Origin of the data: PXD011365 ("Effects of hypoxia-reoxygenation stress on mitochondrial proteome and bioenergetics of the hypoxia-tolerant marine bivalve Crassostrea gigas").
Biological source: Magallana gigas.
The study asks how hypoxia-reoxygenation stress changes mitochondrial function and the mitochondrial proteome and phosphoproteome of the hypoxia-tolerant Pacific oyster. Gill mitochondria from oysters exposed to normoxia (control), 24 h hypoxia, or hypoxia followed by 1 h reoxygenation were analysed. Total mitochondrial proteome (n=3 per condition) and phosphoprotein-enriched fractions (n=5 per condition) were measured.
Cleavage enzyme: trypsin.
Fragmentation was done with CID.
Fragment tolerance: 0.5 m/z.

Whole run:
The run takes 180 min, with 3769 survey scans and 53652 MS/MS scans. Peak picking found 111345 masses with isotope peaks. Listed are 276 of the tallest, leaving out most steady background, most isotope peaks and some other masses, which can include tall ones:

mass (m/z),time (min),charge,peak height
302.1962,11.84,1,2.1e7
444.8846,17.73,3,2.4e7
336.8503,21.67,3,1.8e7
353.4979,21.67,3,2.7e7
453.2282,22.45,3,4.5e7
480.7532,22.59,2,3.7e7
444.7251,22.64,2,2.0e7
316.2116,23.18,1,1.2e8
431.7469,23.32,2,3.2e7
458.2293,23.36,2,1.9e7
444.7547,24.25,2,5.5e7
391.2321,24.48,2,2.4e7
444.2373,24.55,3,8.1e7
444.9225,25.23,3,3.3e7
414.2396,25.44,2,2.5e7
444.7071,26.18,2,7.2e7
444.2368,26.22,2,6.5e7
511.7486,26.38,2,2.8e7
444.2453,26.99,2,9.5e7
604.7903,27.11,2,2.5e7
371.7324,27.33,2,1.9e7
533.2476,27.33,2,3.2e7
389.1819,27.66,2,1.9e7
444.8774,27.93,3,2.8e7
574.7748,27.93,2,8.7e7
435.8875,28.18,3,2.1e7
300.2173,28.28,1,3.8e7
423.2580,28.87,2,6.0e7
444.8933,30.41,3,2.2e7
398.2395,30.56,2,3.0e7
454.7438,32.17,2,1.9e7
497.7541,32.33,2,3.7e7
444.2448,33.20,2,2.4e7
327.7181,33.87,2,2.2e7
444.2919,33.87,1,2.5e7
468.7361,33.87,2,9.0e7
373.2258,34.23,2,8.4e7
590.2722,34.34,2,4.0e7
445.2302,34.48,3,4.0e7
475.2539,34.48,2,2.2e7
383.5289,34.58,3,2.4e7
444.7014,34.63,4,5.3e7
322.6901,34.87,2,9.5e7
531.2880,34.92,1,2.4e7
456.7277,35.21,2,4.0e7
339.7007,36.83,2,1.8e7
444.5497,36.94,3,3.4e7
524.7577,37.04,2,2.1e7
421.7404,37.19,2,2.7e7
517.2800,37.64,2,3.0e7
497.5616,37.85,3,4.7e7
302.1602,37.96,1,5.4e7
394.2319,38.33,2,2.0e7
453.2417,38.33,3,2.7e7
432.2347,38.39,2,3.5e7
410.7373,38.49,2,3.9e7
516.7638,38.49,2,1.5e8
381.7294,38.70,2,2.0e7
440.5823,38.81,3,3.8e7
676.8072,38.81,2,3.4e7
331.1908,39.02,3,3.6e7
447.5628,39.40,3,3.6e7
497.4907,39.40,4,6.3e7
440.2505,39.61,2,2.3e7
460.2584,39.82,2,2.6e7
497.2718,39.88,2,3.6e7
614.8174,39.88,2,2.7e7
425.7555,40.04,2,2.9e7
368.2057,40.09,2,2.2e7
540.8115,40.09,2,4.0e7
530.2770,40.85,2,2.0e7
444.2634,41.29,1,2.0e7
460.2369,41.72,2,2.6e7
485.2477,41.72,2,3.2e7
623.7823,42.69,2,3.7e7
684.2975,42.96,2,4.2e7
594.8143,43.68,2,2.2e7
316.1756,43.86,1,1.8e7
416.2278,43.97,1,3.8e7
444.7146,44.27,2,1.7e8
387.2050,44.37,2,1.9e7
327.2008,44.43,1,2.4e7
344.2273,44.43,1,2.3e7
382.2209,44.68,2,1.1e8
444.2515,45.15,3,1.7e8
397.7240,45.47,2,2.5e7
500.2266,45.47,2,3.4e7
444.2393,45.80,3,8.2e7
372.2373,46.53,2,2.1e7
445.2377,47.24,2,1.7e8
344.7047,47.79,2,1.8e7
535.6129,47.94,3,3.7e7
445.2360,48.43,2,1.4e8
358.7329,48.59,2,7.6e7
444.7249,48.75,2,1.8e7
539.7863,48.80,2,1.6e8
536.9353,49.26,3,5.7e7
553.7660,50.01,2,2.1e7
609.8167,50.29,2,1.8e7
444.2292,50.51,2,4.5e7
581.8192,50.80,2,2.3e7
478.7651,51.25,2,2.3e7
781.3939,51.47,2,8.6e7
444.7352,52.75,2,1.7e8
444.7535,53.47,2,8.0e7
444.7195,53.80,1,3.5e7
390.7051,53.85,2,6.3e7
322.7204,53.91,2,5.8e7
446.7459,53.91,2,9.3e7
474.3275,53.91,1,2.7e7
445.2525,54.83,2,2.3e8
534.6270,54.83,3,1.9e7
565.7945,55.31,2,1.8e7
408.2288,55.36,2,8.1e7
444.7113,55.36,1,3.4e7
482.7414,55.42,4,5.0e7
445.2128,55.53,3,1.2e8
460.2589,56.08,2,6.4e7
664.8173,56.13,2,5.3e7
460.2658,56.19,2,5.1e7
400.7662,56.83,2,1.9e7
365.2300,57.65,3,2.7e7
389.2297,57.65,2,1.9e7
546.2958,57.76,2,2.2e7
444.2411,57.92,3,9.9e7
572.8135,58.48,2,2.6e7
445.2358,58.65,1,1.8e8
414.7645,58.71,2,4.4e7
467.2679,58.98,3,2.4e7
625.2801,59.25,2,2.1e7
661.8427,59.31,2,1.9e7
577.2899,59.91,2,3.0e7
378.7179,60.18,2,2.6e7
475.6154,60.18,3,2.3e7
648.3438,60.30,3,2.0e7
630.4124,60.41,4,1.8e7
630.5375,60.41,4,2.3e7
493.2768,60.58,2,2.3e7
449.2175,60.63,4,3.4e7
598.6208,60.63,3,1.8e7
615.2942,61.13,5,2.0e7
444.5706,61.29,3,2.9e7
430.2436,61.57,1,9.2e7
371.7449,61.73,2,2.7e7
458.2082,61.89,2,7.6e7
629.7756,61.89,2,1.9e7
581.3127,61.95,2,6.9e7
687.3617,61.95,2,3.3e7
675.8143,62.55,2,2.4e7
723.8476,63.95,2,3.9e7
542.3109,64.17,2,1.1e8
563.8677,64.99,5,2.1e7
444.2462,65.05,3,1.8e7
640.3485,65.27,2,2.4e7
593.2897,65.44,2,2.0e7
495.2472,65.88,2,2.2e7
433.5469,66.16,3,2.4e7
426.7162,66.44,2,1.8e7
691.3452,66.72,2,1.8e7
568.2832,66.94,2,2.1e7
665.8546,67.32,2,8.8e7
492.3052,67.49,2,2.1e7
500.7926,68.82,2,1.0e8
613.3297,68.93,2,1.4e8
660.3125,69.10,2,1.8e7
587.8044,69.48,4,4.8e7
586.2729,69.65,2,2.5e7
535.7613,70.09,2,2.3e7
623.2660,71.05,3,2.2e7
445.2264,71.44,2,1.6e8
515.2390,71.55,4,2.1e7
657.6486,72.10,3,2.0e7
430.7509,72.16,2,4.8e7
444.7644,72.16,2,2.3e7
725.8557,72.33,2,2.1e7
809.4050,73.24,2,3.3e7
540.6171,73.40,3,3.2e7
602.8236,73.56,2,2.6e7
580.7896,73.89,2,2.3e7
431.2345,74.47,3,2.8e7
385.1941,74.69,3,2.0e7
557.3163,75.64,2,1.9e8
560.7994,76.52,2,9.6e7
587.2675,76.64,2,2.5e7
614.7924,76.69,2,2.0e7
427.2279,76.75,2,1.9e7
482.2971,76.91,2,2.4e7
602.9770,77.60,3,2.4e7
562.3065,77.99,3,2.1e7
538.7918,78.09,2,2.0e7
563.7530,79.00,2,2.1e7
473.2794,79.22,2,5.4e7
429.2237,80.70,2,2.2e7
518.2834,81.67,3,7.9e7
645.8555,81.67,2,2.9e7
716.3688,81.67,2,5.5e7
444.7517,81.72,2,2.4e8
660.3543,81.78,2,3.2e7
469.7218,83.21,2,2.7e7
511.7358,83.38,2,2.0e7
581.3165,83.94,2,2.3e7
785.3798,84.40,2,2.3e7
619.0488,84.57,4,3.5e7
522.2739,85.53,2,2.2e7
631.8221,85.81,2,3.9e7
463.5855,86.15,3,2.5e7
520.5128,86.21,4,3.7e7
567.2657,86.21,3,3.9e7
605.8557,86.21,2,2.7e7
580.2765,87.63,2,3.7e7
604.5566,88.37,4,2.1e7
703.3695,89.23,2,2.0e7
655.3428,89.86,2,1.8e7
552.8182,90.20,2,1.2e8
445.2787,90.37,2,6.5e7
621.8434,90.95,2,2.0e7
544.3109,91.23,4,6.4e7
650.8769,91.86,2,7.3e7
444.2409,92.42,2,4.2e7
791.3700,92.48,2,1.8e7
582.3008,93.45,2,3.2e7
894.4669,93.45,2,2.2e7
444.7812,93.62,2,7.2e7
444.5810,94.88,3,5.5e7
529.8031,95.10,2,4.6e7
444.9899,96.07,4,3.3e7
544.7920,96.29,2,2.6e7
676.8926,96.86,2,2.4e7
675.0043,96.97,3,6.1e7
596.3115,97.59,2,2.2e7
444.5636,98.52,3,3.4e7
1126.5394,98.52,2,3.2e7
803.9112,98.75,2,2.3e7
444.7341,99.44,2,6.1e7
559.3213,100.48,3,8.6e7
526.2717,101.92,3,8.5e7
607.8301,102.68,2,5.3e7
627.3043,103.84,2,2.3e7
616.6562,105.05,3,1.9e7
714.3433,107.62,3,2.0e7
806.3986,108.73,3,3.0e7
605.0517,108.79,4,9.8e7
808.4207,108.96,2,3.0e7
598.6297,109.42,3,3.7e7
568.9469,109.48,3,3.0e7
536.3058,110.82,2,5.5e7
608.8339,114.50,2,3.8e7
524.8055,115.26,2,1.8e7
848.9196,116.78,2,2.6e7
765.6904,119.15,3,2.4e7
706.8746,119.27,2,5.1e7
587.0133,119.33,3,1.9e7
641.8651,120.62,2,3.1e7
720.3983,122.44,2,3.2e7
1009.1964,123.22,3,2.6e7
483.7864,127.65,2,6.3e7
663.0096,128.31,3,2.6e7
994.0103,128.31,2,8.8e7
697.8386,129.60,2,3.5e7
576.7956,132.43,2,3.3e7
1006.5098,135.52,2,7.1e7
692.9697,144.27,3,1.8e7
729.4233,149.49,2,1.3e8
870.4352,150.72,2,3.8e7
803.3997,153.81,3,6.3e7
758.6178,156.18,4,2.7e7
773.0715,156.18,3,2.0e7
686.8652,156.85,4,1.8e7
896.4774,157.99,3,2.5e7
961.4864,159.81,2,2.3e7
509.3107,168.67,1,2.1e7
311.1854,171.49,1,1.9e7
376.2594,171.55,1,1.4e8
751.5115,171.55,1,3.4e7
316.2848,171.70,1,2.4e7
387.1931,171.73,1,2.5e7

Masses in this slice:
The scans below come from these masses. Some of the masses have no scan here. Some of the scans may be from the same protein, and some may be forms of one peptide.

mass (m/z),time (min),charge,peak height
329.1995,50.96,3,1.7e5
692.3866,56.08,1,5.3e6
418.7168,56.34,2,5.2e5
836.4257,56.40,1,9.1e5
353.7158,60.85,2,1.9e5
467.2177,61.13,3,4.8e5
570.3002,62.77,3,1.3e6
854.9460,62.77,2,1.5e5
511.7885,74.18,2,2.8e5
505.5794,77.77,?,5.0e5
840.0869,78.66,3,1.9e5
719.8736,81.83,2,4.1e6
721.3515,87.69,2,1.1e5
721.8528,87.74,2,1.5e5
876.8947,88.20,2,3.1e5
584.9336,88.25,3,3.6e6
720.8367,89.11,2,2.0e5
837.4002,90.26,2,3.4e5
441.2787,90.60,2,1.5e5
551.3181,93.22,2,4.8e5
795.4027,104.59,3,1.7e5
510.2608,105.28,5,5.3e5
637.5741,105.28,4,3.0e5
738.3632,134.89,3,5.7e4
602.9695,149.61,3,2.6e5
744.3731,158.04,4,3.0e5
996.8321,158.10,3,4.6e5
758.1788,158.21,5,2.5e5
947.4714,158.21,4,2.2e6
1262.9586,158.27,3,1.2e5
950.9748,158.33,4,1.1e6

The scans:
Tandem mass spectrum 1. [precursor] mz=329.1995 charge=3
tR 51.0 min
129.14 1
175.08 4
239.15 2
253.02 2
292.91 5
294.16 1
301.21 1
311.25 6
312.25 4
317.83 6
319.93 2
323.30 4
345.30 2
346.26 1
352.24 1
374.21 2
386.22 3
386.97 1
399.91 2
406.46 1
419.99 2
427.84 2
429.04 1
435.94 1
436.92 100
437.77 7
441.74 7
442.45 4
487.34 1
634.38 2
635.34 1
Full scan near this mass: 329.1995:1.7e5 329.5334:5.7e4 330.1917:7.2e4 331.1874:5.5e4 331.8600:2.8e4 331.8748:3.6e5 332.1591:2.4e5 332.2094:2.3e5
Labelled peaks:
- y3 +NIK, 374.21
- y5 +FL, 634.38
- y5 2+, 317.83
- y6 2+ +H, 386.22
- y7 2+ +T, 436.92
- p-H2O 3+, 323.30
- y5 isotope, 635.34
Top hit: ITHFLNIK (99%)
From: Magnesium-dependent phosphatase 1 (CGI_10021417, K1QJF0, Magallana gigas)

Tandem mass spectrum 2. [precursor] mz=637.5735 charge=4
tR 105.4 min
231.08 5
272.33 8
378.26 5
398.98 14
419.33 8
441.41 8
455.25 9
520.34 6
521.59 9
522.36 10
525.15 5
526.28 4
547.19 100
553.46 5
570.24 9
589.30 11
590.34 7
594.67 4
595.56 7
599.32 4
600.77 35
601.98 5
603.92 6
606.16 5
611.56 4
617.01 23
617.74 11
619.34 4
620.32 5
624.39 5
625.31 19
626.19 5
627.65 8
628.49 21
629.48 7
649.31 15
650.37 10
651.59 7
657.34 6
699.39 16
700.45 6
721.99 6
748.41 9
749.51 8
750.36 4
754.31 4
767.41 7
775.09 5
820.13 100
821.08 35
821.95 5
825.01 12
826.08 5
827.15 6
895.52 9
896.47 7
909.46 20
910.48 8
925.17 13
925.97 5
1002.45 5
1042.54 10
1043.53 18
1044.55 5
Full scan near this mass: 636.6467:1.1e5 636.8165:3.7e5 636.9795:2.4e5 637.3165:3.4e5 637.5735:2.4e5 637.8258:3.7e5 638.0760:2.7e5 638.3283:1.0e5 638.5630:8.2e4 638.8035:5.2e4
Labelled peaks:
- y10 2+, 657.34
- y11 2+ +E, 721.99
- y13 2+ +PV, 820.13
- y13 3+, 547.19
- y15 2+ +PL, 925.17
- y15 3+, 617.01
- b5, 570.24
- b6 +E, 699.39
- b7 2+ +P, 398.98
- b8 +L, 909.46
- b8 2+, 455.25
- b11 2+ +PVE, 617.74
- b16 2+, 895.52
- b19 3+ +WEH, 748.41
- b6 isotope, 700.45
- b8 isotope, 910.48
Top hit: NREGIEPLPVEDVNKVWEHMR (90%)
From: Alanine--glyoxylate aminotransferase 2, mitochondrial (A0A8W8K423, Magallana gigas)

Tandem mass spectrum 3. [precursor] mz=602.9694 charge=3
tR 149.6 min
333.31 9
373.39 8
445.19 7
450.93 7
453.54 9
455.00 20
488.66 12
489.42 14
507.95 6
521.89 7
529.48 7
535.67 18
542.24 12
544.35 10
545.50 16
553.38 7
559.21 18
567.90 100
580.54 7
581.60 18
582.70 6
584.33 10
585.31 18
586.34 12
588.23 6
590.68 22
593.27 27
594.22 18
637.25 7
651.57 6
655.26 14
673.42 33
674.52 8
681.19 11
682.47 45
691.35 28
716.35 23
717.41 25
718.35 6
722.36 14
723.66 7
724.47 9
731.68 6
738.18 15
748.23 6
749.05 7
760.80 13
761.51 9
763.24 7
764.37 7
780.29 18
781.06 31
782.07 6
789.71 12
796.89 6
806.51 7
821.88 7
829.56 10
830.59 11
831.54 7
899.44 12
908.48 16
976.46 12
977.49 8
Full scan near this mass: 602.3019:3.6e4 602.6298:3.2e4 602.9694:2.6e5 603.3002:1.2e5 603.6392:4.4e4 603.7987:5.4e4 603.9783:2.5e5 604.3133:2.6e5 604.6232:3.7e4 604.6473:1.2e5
Labelled peaks:
- y2 +WK, 333.31
- y4 +FL, 593.27
- y5 +E, 722.36
- y6 +W, 908.48
- y8 2+ +PE, 567.90
- y12 2+, 796.89
- b5, 544.35
- b6 +E, 673.42
- b8 +PE, 899.44
- b12 2+, 738.18
- b13-H2O 2+, 821.88
- b6 isotope, 674.52
Top hit: ITDLTEPEWEFLWK (99%)
From: Nondiscriminating glutamyl-tRNA synthetase EARS2, mitochondrial (A0A8W8IT72, Magallana gigas)

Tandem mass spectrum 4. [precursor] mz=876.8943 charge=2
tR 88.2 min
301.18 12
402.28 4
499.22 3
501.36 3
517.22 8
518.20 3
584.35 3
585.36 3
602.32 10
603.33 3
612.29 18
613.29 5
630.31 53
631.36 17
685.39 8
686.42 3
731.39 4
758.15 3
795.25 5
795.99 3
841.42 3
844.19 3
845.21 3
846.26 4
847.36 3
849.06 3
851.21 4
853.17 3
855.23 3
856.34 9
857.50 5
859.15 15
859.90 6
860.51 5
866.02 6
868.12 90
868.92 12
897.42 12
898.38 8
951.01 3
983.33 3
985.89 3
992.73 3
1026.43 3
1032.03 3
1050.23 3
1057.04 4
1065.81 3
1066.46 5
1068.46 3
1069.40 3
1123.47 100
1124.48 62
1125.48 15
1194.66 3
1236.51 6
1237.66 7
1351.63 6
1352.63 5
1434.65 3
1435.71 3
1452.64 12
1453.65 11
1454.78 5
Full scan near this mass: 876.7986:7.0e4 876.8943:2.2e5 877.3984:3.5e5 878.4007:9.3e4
Labelled peaks:
- y5, 685.39
- y7 +PD, 897.42
- y8 +E, 1026.43
- y9 +P, 1123.47
- y10 +I, 1236.51
- y11 +D, 1351.63
- y12 +T, 1452.64
- b2 +YH, 301.18
- b3 +T, 402.28
- b4 +D, 517.22
- b5 +I, 630.31
- b7 +PE, 856.34
- b9 +PD, 1068.46
- y12-H2O, 1434.65
- y12-NH3, 1435.71
- b4-H2O, 499.22
- b5-H2O, 612.29
- a5, 602.32
- p-H2O 2+, 868.12
- b4 isotope, 518.20
- b5 isotope, 631.36
- y5 isotope, 686.42
- b7 isotope, 857.50
- y7 isotope, 898.38
- y9 isotope, 1124.48
- y11 isotope, 1352.63
- y12 isotope, 1453.65
Top hit: YHTDIPEPDFEAYR (99%)
From: Cytochrome b-c1 complex subunit Rieske, mitochondrial (C9WSW8, Magallana gigas)

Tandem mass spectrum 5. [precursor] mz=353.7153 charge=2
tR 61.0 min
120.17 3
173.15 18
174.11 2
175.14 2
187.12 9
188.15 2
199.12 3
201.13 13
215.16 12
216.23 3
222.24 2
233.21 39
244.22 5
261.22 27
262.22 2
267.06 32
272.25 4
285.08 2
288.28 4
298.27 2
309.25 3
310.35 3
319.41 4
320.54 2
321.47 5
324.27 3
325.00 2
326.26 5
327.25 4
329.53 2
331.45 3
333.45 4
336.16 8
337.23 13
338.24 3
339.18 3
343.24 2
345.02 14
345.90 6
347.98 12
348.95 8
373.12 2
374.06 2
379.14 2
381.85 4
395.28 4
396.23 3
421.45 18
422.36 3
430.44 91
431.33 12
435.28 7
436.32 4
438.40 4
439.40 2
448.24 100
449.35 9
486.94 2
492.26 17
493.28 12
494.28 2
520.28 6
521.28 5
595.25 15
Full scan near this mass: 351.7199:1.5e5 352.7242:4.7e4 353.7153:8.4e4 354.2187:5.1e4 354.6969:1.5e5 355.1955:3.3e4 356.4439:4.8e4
Labelled peaks: no assignments
Top hit: none found

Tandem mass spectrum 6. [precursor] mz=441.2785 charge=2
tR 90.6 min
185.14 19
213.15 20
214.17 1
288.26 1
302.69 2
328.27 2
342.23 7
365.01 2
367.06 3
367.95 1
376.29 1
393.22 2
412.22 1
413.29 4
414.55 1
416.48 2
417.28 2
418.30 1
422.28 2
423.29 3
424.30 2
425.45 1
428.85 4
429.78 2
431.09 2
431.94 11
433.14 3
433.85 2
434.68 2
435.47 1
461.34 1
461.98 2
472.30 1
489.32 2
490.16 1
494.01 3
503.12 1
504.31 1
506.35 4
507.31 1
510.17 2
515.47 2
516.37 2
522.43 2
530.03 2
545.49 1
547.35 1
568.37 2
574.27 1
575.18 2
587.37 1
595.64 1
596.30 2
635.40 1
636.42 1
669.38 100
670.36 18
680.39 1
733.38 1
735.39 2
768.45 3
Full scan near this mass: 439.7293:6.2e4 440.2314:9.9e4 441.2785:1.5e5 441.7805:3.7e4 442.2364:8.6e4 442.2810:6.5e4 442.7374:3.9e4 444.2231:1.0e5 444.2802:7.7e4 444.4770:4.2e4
Labelled peaks:
- y4, 506.35
- y5 +Y, 669.38
- y6 +V, 768.45
- b2 +LV, 213.15
- a2, 185.14
- p-H2O 2+, 431.94
- y4 isotope, 507.31
- y5 isotope, 670.36
Top hit: LVYLFVK (99%)
From: Optic atrophy 3-like protein (A0A8W8IA78, Magallana gigas)

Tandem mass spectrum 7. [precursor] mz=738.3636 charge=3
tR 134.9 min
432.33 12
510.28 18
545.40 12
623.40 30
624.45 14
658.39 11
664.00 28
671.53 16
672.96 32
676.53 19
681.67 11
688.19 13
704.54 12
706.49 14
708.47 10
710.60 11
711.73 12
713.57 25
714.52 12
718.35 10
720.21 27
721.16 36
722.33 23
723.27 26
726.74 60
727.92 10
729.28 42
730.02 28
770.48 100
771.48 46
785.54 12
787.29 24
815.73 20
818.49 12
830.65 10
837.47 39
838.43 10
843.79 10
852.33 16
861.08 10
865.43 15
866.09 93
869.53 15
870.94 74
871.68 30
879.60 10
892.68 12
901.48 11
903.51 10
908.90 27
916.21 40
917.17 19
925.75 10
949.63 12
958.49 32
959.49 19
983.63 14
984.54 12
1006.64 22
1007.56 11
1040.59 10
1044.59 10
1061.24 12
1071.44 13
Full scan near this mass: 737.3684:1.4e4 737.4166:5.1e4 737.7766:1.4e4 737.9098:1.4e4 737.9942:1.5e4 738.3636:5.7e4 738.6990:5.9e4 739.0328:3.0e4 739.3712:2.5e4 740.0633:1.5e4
Labelled peaks:
- y4, 510.28
- y5 +I, 623.40
- y6 +F, 770.48
- y7 +V, 869.53
- y16 2+, 916.21
- b13 2+, 672.96
- b18 2+, 983.63
- b16 2+ or y7-NH3, 852.33
- y5 isotope, 624.45
- y6 isotope, 771.48
Top hit: EGPVGLKDFDGNDVFIFDTK (99%)
From: Actin-modulator (A0A8W8LMA1, Magallana gigas)

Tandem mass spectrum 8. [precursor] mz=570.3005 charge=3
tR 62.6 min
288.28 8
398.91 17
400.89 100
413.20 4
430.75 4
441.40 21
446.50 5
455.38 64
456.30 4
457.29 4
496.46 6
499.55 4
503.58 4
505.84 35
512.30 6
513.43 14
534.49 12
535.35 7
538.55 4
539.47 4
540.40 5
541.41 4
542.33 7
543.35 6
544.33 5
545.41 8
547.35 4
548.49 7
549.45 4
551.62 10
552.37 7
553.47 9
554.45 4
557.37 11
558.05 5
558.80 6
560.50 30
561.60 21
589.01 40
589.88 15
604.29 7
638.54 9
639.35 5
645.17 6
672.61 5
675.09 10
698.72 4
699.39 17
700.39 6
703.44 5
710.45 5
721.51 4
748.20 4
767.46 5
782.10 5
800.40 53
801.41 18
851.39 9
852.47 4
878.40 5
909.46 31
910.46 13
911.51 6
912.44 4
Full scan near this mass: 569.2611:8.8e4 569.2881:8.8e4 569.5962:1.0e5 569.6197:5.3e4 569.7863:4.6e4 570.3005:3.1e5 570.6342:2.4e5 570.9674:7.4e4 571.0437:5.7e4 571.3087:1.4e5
Against scan 2, the neutral mass is about 838.39 Da lighter. Shared peaks include scan 2's b6, b7 2+, b8 and b8 2+. Moved by the same mass, divided by the ion's charge: that scan's y13 2+ to 400.89 (y7 2+ here), y15 2+ to 505.84 (y9 2+ here).
Labelled peaks:
- y5, 604.29
- y6 +V, 703.44
- y7 +P, 800.40
- y7 2+, 400.89
- y9 2+ +PL, 505.84
- b6, 699.39
- b7 2+ +P, 398.91
- b8 +L, 909.46
- b8 2+, 455.38
- b10 2+ +PV, 553.47
- b6 isotope, 700.39
- y7 isotope, 801.41
- b8 isotope, 910.46
Top hit: NREGIEPLPVEDVNK (99%)
From: Alanine--glyoxylate aminotransferase 2, mitochondrial (A0A8W8K423, Magallana gigas)

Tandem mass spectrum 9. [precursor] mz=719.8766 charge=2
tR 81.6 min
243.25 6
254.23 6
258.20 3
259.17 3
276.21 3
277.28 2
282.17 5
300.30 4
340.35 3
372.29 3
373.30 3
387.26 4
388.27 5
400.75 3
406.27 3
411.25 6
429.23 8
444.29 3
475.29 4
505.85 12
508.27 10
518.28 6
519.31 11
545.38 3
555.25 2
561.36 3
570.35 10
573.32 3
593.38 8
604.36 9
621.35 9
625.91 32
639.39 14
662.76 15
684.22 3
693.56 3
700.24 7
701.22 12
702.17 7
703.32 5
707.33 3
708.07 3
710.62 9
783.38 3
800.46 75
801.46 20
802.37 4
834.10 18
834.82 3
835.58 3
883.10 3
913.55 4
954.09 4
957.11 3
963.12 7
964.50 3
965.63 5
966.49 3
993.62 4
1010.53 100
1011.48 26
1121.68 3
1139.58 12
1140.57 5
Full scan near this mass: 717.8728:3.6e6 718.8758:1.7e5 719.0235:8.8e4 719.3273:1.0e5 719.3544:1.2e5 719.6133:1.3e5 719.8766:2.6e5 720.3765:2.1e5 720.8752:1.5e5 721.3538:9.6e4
Compared with scan 8, the neutral mass is about 270.14 Da lighter. The peaks in common include scan 8's y5, y7, y7 2+ and y9 2+. Shifted by that mass: scan 8's b6 to 429.23 (b4 here), b8 to 639.39 (b6 here).
Labelled peaks:
- y4, 475.29
- y5 +E, 604.36
- y7 +PV, 800.46
- y7 2+, 400.75
- y8 +L, 913.55
- y9 +P, 1010.53
- y9 2+, 505.85
- y10 +E, 1139.58
- y10 2+, 570.35
- b3 +EGI, 300.30
- b4 +E, 429.23
- b6 +PL, 639.39
- b9 +PVE, 964.50
- y2-H2O, 243.25
- y7-NH3, 783.38
- y9-NH3, 993.62
- y10-H2O, 1121.68
- b3-H2O, 282.17
- b4-H2O, 411.25
- b5-H2O, 508.27
- b6-H2O, 621.35
- y7 isotope, 801.46
- y9 isotope, 1011.48
- y10 isotope, 1140.57
Top hit: EGIEPLPVEDVNK (99%)
From: Alanine--glyoxylate aminotransferase 2, mitochondrial (A0A8W8K423, Magallana gigas)

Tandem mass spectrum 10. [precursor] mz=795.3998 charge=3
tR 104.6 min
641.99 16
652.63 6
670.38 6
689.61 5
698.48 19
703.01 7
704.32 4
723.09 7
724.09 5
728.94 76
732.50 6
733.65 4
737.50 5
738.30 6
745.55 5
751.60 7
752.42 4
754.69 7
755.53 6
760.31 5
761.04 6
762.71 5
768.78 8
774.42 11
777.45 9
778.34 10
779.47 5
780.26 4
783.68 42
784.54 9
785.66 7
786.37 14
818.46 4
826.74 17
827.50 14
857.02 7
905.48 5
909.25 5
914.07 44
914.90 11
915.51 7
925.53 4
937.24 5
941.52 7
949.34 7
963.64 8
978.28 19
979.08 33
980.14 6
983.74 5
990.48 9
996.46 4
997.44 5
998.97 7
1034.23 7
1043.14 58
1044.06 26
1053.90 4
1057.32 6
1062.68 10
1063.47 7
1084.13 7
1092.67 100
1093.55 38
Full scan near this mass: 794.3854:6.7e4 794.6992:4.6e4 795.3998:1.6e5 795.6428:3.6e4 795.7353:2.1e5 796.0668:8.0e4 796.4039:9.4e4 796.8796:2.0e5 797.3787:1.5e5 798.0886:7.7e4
Labelled peaks:
- y6, 670.38
- y9 +DGV, 941.52
- y12 2+ +NNL, 641.99
- y13 2+ +L, 698.48
- y15 2+ +GL, 783.68
- y17 2+ +C(pam)S, 914.07
- y19 2+ +EE, 1043.14
- y20 2+ +V, 1092.67
- y20 3+, 728.94
- y15-H2O 2+, 774.42
- y16 2+ or y8, 826.74
Top hit: TVVEEC(pam)SGLLNNLDGVTTVHGR (85%)
From: 26S proteasome non-ATPase regulatory subunit 13 (A0A8W8MQM2, Magallana gigas)

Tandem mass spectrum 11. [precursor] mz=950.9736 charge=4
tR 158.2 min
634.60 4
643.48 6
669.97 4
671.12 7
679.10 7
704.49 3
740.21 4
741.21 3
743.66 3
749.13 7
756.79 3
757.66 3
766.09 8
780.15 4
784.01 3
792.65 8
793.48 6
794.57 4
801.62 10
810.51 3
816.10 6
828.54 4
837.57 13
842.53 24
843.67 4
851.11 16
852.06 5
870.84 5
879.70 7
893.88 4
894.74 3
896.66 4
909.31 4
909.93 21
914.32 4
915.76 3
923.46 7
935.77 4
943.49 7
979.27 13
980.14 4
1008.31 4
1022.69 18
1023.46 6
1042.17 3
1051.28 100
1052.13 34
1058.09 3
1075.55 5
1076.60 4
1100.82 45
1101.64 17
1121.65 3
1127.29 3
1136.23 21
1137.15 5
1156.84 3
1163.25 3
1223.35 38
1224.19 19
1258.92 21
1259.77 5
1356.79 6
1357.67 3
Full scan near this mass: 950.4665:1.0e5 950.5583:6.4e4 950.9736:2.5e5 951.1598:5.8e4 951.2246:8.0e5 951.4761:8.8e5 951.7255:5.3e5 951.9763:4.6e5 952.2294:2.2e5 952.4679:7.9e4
Labelled peaks:
- y14 2+, 837.57
- y17 2+ +AVL, 979.27
- y18 2+ +S, 1022.69
- y19 2+ +G, 1051.28
- y20 2+ +V, 1100.82
- y21 2+ +A, 1136.23
- y22 2+ +C(pam), 1223.35
- y23 2+ +A, 1258.92
- b10, 1075.55
- b13 +PLA, 1356.79
- b14 2+ +C(pam), 766.09
- b15 2+ +A, 801.62
- b16 2+ +V, 851.11
- b13 isotope, 1357.67
Top hit: ALHFNTYGGNPLAC(pam)AVGSAVLDVIEEEKIQENAEK (40%)
From: Alanine--glyoxylate aminotransferase 2, mitochondrial (A0A8W8K423, Magallana gigas), if the peptide is right

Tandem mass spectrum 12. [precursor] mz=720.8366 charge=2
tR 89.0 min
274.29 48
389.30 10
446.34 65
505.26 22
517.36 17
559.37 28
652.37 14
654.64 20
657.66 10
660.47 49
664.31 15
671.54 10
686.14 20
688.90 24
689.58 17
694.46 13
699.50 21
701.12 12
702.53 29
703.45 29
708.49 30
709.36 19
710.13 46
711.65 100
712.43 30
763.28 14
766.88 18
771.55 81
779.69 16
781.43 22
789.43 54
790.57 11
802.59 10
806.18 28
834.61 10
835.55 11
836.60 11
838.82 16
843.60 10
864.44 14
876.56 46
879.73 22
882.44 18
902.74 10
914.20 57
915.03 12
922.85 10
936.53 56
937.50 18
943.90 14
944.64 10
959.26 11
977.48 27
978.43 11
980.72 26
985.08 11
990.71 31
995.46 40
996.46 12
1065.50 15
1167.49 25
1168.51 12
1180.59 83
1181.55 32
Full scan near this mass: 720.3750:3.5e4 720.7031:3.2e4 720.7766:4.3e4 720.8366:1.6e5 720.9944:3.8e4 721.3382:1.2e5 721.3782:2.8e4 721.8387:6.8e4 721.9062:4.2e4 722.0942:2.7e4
Labelled peaks:
- y2 +VR, 274.29
- y3 +D, 389.30
- y4 +G, 446.34
- y5 +I, 559.37
- y6 +T, 660.47
- y7 +E, 789.43
- y8 +F, 936.53
- y9 +E, 1065.50
- y10 +D, 1180.59
- y11 2+ +M(ox), 664.31
- b4, 505.26
- b5 +F, 652.37
- b6 +E, 781.43
- b7 +T, 882.44
- b8 +I, 995.46
- b10 +GD, 1167.49
- b6-H2O, 763.28
- b7-H2O, 864.44
- b8-H2O, 977.48
- p-H2O 2+, 711.65
- y7 isotope, 790.57
- y8 isotope, 937.50
- b8-H2O isotope, 978.43
- b8 isotope, 996.46
- b10 isotope, 1168.51
- y10 isotope, 1181.55
Top hit: LM(ox)DEFETIGDVR (99%)
From: Alanine--glyoxylate aminotransferase 2, mitochondrial (A0A8W8K423, Magallana gigas)

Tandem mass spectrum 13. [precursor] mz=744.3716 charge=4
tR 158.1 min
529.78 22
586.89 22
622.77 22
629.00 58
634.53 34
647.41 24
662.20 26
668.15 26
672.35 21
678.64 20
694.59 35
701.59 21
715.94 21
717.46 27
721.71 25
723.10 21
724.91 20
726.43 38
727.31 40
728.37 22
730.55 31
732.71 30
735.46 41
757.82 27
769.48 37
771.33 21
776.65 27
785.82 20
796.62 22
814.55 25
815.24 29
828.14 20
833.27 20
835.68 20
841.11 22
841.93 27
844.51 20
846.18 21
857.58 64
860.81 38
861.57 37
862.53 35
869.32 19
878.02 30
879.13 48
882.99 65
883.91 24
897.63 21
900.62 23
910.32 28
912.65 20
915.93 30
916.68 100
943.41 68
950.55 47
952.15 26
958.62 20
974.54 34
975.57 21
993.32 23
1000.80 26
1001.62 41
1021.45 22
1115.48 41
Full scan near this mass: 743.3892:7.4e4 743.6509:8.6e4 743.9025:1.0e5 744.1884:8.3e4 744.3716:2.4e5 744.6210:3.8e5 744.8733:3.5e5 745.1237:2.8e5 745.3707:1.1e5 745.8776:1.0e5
Labelled peaks:
- y5, 647.41
- y8 +LDV, 974.54
- y13 2+, 694.59
- y18 2+, 950.55
- b11 2+, 586.89
- b18 2+, 915.93
- b22 2+, 1115.48
- y8 isotope, 975.57
Top hit: ALHFNTYGGNPLAC(cam)AVGSAVLDVIEEEK (90%)
From: Alanine--glyoxylate aminotransferase 2, mitochondrial (A0A8W8K423, Magallana gigas)

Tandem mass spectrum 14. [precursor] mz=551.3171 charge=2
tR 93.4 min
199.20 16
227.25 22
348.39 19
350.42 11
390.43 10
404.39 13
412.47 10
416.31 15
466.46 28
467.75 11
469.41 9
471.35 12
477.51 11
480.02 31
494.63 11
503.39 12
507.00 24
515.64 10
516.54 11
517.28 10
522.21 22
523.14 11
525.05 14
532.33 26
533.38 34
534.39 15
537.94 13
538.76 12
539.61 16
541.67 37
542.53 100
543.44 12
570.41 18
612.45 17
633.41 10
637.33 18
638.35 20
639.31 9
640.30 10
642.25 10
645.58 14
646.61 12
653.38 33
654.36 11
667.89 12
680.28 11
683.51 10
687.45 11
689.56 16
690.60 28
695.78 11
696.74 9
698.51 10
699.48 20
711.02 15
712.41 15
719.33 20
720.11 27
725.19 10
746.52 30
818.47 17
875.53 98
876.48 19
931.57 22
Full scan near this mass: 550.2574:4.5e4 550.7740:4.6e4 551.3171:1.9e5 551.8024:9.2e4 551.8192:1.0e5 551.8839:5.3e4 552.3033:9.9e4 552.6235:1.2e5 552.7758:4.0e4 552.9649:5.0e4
Labelled peaks:
- y3 +WAK, 404.39
- y4 +Q, 532.33
- y5 +L, 645.58
- y6 +T, 746.52
- y7 +E, 875.53
- b2 +IL, 227.25
- b5 +ETL, 570.41
- b6 +Q, 698.51
- a2, 199.20
- p-H2O 2+, 542.53
- y7 isotope, 876.48
Top hit: ILETLQWAK (99%)
From: Nondiscriminating glutamyl-tRNA synthetase EARS2, mitochondrial (A0A8W8IT72, Magallana gigas)

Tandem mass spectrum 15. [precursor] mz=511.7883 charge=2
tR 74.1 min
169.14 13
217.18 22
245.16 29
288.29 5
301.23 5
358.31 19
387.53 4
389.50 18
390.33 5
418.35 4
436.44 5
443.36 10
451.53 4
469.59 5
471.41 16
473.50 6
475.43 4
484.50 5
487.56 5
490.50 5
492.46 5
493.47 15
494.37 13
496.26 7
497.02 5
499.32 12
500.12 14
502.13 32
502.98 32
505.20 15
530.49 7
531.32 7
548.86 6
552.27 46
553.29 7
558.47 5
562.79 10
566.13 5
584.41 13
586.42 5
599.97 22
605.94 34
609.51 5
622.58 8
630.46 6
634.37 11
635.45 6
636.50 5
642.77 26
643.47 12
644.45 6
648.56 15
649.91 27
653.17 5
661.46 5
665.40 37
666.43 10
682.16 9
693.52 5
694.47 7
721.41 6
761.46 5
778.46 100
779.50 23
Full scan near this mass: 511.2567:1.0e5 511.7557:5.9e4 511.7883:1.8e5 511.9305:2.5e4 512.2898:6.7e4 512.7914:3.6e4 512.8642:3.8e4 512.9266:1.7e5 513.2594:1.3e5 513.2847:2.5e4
Labelled peaks:
- y4, 552.27
- y5 +L, 665.40
- y6 +L, 778.46
- b2 +LM, 245.16
- b3 +L, 358.31
- b4 +L, 471.41
- b5 +Y, 634.37
- y6-NH3, 761.46
- a2, 217.18
- a4, 443.36
- p-H2O 2+, 502.98
- y4 isotope, 553.29
- b5 isotope, 635.45
- y5 isotope, 666.43
- y6 isotope, 779.50
Top hit: LMLLYNQK (95%)
From: Optic atrophy 3-like protein (A0A8W8IA78, Magallana gigas)

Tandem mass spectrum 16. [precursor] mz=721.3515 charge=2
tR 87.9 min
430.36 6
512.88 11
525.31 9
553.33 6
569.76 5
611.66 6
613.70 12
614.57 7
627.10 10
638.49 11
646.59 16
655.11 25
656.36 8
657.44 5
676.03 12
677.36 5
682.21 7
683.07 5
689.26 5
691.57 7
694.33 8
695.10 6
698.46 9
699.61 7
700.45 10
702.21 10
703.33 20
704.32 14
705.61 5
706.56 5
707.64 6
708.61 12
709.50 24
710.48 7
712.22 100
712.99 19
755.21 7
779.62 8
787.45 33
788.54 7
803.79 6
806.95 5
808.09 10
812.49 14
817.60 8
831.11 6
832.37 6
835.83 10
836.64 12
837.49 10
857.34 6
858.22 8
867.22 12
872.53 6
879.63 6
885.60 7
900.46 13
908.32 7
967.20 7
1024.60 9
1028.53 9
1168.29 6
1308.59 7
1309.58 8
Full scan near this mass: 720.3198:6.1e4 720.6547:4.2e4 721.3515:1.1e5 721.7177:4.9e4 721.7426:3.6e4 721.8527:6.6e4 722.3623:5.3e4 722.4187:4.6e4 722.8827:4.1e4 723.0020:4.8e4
Labelled peaks:
- y4, 553.33
- y5 +F, 700.45
- y6 +S, 787.45
- y7 +I, 900.46
- y8 +Q, 1028.53
- b6, 655.11
- b5-NH3, 525.31
- b8-NH3, 872.53
- p-H2O 2+, 712.22
- y6 isotope, 788.54
Top hit: QGDIQISFYQDK (99%)
From: Nondiscriminating glutamyl-tRNA synthetase EARS2, mitochondrial (A0A8W8IT72, Magallana gigas)

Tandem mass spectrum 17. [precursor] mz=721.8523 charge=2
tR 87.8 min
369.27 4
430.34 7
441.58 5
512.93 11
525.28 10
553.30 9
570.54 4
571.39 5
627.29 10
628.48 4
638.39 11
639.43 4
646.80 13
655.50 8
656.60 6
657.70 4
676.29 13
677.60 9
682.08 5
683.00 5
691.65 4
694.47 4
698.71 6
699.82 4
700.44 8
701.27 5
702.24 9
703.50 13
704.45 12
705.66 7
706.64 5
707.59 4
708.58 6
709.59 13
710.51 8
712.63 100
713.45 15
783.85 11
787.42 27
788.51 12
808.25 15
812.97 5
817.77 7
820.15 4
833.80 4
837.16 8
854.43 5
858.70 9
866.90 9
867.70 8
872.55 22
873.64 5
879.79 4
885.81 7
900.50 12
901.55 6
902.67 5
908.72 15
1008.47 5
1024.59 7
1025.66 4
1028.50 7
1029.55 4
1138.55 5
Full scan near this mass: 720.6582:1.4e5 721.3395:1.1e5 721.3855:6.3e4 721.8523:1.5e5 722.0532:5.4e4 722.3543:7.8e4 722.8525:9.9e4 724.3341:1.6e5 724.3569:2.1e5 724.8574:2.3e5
Labelled peaks:
- y4, 553.30
- y5 +F, 700.44
- y6 +S, 787.42
- y7 +I, 900.50
- y8 +Q, 1028.50
- b6, 655.50
- b5-NH3, 525.28
- b6-NH3, 638.39
- b8-NH3, 872.55
- a9, 1024.59
- p-H2O 2+, 712.63
- b6-NH3 isotope, 639.43
- y6 isotope, 788.51
- b8-NH3 isotope, 873.64
- y7 isotope, 901.55
- y8 isotope, 1029.55
Top hit: QGDIQISFYQDK as its M+1 isotope (99%)
From: Nondiscriminating glutamyl-tRNA synthetase EARS2, mitochondrial (A0A8W8IT72, Magallana gigas)

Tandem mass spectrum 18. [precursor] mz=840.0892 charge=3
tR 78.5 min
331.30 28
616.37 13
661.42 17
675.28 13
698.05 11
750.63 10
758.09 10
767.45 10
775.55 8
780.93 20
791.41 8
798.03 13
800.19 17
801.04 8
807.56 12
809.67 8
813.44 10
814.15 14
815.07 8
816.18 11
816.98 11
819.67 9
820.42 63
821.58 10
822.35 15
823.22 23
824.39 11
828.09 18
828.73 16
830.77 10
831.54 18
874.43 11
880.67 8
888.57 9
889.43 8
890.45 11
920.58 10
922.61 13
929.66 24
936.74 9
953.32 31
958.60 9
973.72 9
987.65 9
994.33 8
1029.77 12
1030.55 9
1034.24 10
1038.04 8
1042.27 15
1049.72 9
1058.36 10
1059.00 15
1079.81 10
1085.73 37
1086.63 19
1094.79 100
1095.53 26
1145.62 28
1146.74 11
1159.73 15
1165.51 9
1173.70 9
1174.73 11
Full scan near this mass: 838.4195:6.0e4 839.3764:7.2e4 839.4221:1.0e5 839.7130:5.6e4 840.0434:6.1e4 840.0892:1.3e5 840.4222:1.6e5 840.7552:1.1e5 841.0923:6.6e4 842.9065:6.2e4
Labelled peaks: no assignments
Top hit: no confident match

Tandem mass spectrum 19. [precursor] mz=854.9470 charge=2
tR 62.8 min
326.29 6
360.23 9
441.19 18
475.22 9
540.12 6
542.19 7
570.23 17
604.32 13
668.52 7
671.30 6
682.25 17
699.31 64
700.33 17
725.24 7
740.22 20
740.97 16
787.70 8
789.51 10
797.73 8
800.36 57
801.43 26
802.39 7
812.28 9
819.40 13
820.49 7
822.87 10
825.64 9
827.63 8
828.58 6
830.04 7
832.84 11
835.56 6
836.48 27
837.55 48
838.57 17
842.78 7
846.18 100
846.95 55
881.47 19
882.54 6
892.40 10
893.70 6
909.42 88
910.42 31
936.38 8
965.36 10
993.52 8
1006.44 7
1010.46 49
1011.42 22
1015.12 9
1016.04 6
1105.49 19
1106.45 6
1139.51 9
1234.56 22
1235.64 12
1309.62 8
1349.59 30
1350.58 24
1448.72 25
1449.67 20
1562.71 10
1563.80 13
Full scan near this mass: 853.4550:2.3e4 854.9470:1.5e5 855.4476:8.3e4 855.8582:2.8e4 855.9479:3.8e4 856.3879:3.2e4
The same neutral mass as scan 8, at another charge and at about the same time. The peaks in common include that scan's b6, b8, y5 and y7.
Labelled peaks:
- y3 +VNK, 360.23
- y4 +D, 475.22
- y5 +E, 604.32
- y7 +PV, 800.36
- y9 +PL, 1010.46
- y10 +E, 1139.51
- y12 +GI, 1309.62
- y14 2+ +RE, 797.73
- b5, 570.23
- b6 +E, 699.31
- b8 +PL, 909.42
- b9 +P, 1006.44
- b10 +V, 1105.49
- b11 +E, 1234.56
- b12 +D, 1349.59
- b13 +V, 1448.72
- b14 +N, 1562.71
- y9-NH3, 993.52
- b6-NH3, 682.25
- b8-NH3, 892.40
- a5, 542.19
- a6, 671.30
- p-H2O 2+, 846.18
- b6 isotope, 700.33
- y7 isotope, 801.43
- b8 isotope, 910.42
- y9 isotope, 1011.42
- b10 isotope, 1106.45
- b12 isotope, 1350.58
- b13 isotope, 1449.67
Top hit: NREGIEPLPVEDVNK (99%)
From: Alanine--glyoxylate aminotransferase 2, mitochondrial (A0A8W8K423, Magallana gigas)

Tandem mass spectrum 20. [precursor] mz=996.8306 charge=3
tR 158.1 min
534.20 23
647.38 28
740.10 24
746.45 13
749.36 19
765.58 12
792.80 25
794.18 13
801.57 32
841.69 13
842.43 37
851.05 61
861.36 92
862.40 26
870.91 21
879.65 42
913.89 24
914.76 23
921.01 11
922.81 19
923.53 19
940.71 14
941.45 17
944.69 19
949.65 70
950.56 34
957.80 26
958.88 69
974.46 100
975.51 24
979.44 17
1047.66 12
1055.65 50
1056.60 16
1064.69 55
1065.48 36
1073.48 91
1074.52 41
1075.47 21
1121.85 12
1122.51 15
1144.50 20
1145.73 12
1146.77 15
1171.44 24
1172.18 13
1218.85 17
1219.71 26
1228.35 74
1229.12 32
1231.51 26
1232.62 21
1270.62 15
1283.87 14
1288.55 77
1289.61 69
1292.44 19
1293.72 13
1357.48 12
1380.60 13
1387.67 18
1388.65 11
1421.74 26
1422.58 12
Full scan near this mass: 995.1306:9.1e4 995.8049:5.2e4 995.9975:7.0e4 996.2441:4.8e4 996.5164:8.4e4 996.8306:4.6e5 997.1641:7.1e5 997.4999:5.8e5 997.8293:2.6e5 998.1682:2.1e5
Relative to scan 13, the neutral mass is about 14.01 Da heavier. Recurring here: that scan's y5 and y8. Moved by the same mass, divided by the ion's charge: that scan's b18 2+ to 922.81, b22 2+ to 1122.51.
Labelled peaks:
- y4, 534.20
- y5 +I, 647.38
- y6 +V, 746.45
- y7 +D, 861.36
- y8 +L, 974.46
- y9 +V, 1073.48
- y10 +A, 1144.50
- y11 +S, 1231.51
- y12 +G, 1288.55
- y13 +V, 1387.67
- b15 2+, 801.57
- b16 2+ +V, 851.05
- b17 2+ +G, 879.65
- b18 2+ +S, 922.81
- b19 2+ +A, 958.88
- b21 2+ +VL, 1064.69
- b22 2+ +D, 1122.51
- b23 2+ +V, 1171.44
- b24 2+ +I, 1228.35
- b27 2+ +EEE, 1421.74
- y12-H2O, 1270.62
- b18-H2O 2+, 913.89
- b21-H2O 2+, 1055.65
- y7 isotope, 862.40
- y8 isotope, 975.51
- y9 isotope, 1074.52
- y11 isotope, 1232.62
- y12 isotope, 1289.61
- y13 isotope, 1388.65
Top hit: ALHFNTYGGNPLAC(pam)AVGSAVLDVIEEEK (65%)
From: Alanine--glyoxylate aminotransferase 2, mitochondrial (A0A8W8K423, Magallana gigas), if the peptide is right

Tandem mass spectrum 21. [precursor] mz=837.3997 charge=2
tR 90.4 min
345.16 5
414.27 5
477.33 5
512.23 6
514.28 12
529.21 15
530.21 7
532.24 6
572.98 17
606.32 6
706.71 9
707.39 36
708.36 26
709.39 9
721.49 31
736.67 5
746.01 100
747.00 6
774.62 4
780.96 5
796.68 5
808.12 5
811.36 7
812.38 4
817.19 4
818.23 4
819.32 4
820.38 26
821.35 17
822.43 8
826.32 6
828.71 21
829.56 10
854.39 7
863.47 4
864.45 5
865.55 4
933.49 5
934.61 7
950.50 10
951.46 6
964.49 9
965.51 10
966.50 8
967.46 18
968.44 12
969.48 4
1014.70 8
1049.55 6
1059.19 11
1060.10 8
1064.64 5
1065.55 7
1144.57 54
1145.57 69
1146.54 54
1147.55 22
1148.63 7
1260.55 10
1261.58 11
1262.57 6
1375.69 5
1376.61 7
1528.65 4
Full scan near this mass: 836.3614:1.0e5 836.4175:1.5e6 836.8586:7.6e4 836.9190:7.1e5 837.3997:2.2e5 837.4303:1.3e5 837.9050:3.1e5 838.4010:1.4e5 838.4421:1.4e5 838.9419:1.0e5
Labelled peaks:
- y4, 477.33
- y5 +E, 606.32
- y6 +T, 707.39
- y7 +I, 820.38
- y8 +L, 933.49
- y10 +PD, 1145.57
- y11 +D, 1260.55
- y12 +D, 1375.69
- b4, 414.27
- b5 +D, 529.21
- b8 +PDL, 854.39
- b9 +I, 967.46
- b5-NH3, 512.23
- b9-NH3, 950.50
- a8, 826.32
- p-H2O 2+, 828.71
- b5 isotope, 530.21
- y7 isotope, 821.35
- b9-NH3 isotope, 951.46
- b9 isotope, 968.44
- y10 isotope, 1146.54
Top hit: ALNDDPDLITEQAMK (90%)
From: Nondiscriminating glutamyl-tRNA synthetase EARS2, mitochondrial (A0A8W8IT72, Magallana gigas)

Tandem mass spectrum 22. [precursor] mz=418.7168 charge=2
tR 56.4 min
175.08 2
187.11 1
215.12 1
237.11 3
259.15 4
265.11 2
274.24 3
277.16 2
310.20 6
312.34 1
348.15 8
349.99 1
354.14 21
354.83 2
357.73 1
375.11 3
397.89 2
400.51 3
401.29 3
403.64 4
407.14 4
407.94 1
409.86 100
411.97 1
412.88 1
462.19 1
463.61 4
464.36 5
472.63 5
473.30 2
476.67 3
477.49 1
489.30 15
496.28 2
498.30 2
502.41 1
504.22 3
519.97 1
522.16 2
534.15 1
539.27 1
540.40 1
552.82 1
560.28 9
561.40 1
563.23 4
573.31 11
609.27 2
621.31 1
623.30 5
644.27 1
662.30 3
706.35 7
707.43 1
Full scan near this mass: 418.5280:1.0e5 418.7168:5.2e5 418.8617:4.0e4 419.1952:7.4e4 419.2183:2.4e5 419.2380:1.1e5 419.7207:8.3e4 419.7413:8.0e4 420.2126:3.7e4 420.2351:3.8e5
Labelled peaks:
- y2 +VR, 274.24
- y3 +T, 375.11
- y4 +N, 489.30
- y5 +A, 560.28
- y6 2+ +F, 354.14
- b2 +(ac)-SF, 277.16
- b3 +A, 348.15
- b5 +NT, 563.23
- b6 +V, 662.30
- b2-H2O, 259.15
- p-H2O 2+, 409.86
- y5 isotope, 561.40
Top hit: (ac)-SFANTVR (99%)
From: Cytochrome b-c1 complex subunit Rieske, mitochondrial (C9WSW8, Magallana gigas)

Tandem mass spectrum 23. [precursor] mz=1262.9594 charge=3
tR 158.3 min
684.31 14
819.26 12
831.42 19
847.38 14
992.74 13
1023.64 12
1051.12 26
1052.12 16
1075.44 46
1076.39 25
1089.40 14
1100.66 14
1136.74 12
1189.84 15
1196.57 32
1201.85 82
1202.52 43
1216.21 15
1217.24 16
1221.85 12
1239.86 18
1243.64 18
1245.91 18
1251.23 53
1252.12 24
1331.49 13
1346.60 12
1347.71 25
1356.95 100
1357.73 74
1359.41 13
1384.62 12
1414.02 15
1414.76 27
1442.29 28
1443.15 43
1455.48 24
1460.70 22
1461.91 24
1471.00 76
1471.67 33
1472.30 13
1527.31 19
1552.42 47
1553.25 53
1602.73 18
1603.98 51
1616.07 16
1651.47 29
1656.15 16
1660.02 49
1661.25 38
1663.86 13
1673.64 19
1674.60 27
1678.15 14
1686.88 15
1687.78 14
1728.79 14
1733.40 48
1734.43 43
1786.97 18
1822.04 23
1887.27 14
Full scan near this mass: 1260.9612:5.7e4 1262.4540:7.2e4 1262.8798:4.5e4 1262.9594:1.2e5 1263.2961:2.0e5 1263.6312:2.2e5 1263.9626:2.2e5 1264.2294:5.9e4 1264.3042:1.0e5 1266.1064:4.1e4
Relative to scan 13, the neutral mass is about 812.40 Da heavier. Shifted by that mass, divided by the ion's charge: scan 13's y8 to 1786.97 (y15 here), y13 2+ to 1100.66 (y20 2+ here), y18 2+ to 1356.95 (y25 2+ here).
Labelled peaks:
- y7, 831.42
- y11, 1346.60
- y14 +DVI, 1673.64
- y15 +L, 1786.97
- y19 2+, 1051.12
- y20 2+ +V, 1100.66
- y22 2+ +C(cam)A, 1216.21
- y25 2+ +PLA, 1356.95
- y26 2+ +N, 1414.02
- y27 2+ +G, 1442.29
- y28 2+ +G, 1471.00
- y29 2+ +Y, 1552.42
- y30 2+ +T, 1602.73
- y31 2+ +N, 1660.02
- y32 2+ +F, 1733.40
- y33 3+ +H, 1201.85
- b6, 684.31
- b7 +Y, 847.38
- b10 +GGN, 1075.44
- b16, 1686.88
- b27 2+, 1414.76
- b31 2+, 1663.86
- y25-H2O 2+, 1347.71
- y28-H2O 2+, 1461.91
- b10 isotope, 1076.39
- b16 isotope, 1687.78
Top hit: ALHFNTYGGNPLAC(cam)AVGSAVLDVIEEEKIQENAEK (99%)
From: Alanine--glyoxylate aminotransferase 2, mitochondrial (A0A8W8K423, Magallana gigas)

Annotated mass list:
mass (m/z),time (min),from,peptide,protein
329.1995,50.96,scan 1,ITHFLNIK,Magnesium-dependent phosphatase 1 (K1QJF0)
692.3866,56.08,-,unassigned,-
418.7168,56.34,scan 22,(ac)-SFANTVR,"Cytochrome b-c1 complex subunit Rieske, mitochondrial (C9WSW8)"
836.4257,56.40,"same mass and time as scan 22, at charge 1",(ac)-SFANTVR,"Cytochrome b-c1 complex subunit Rieske, mitochondrial (C9WSW8)"
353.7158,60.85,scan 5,unassigned,-
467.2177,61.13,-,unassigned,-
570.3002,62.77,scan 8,NREGIEPLPVEDVNK,"Alanine--glyoxylate aminotransferase 2, mitochondrial (A0A8W8K423)"
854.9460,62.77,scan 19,NREGIEPLPVEDVNK,"Alanine--glyoxylate aminotransferase 2, mitochondrial (A0A8W8K423)"
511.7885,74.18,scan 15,LMLLYNQK,Optic atrophy 3-like protein (A0A8W8IA78)
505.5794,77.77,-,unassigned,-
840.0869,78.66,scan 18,unassigned,-
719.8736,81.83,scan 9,EGIEPLPVEDVNK,"Alanine--glyoxylate aminotransferase 2, mitochondrial (A0A8W8K423)"
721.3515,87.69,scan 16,QGDIQISFYQDK,"Nondiscriminating glutamyl-tRNA synthetase EARS2, mitochondrial (A0A8W8IT72)"
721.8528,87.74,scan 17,QGDIQISFYQDK as its M+1 isotope,"Nondiscriminating glutamyl-tRNA synthetase EARS2, mitochondrial (A0A8W8IT72)"
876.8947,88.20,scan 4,YHTDIPEPDFEAYR,"Cytochrome b-c1 complex subunit Rieske, mitochondrial (C9WSW8)"
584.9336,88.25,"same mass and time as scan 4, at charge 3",YHTDIPEPDFEAYR,"Cytochrome b-c1 complex subunit Rieske, mitochondrial (C9WSW8)"
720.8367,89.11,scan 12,LM(ox)DEFETIGDVR,"Alanine--glyoxylate aminotransferase 2, mitochondrial (A0A8W8K423)"
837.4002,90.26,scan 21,ALNDDPDLITEQAMK,"Nondiscriminating glutamyl-tRNA synthetase EARS2, mitochondrial (A0A8W8IT72)"
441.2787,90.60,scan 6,LVYLFVK,Optic atrophy 3-like protein (A0A8W8IA78)
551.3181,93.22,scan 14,ILETLQWAK,"Nondiscriminating glutamyl-tRNA synthetase EARS2, mitochondrial (A0A8W8IT72)"
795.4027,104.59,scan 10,TVVEEC(pam)SGLLNNLDGVTTVHGR,26S proteasome non-ATPase regulatory subunit 13 (A0A8W8MQM2)
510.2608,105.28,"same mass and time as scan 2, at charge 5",NREGIEPLPVEDVNKVWEHMR,"Alanine--glyoxylate aminotransferase 2, mitochondrial (A0A8W8K423)"
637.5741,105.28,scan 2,NREGIEPLPVEDVNKVWEHMR,"Alanine--glyoxylate aminotransferase 2, mitochondrial (A0A8W8K423)"
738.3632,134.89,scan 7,EGPVGLKDFDGNDVFIFDTK,Actin-modulator (A0A8W8LMA1)
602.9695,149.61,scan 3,ITDLTEPEWEFLWK,"Nondiscriminating glutamyl-tRNA synthetase EARS2, mitochondrial (A0A8W8IT72)"
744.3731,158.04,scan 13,ALHFNTYGGNPLAC(cam)AVGSAVLDVIEEEK,"Alanine--glyoxylate aminotransferase 2, mitochondrial (A0A8W8K423)"
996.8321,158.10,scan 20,ALHFNTYGGNPLAC(pam)AVGSAVLDVIEEEK (uncertain),"Alanine--glyoxylate aminotransferase 2, mitochondrial (A0A8W8K423), if the peptide is right"
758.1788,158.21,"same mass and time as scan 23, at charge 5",ALHFNTYGGNPLAC(cam)AVGSAVLDVIEEEKIQENAEK,"Alanine--glyoxylate aminotransferase 2, mitochondrial (A0A8W8K423)"
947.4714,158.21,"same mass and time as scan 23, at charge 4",ALHFNTYGGNPLAC(cam)AVGSAVLDVIEEEKIQENAEK,"Alanine--glyoxylate aminotransferase 2, mitochondrial (A0A8W8K423)"
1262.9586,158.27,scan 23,ALHFNTYGGNPLAC(cam)AVGSAVLDVIEEEKIQENAEK,"Alanine--glyoxylate aminotransferase 2, mitochondrial (A0A8W8K423)"
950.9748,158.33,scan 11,ALHFNTYGGNPLAC(pam)AVGSAVLDVIEEEKIQENAEK (only a guess),"Alanine--glyoxylate aminotransferase 2, mitochondrial (A0A8W8K423), if the peptide is right"

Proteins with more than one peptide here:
- Scans 2, 8, 9, 12, 13, 19 and 23: 6 peptides of Alanine--glyoxylate aminotransferase 2, mitochondrial (A0A8W8K423, Magallana gigas). These scans cover residues 352-386, 398-409 and 422-442 of its 486 residues. Scans 11 and 20 may belong here too.
- Scans 3, 14, 16, 17 and 21: 4 peptides of Nondiscriminating glutamyl-tRNA synthetase EARS2, mitochondrial (A0A8W8IT72, Magallana gigas). These scans cover residues 86-94, 285-296, 362-376 and 416-429 of its 537 residues.
- Scans 4 and 22: 2 peptides of Cytochrome b-c1 complex subunit Rieske, mitochondrial (C9WSW8, Magallana gigas). These scans cover residues 2-8 and 67-80 of its 262 residues.
- Scans 6 and 15: 2 peptides of Optic atrophy 3-like protein (A0A8W8IA78, Magallana gigas). These scans cover residues 8-14 and 55-62 of its 214 residues.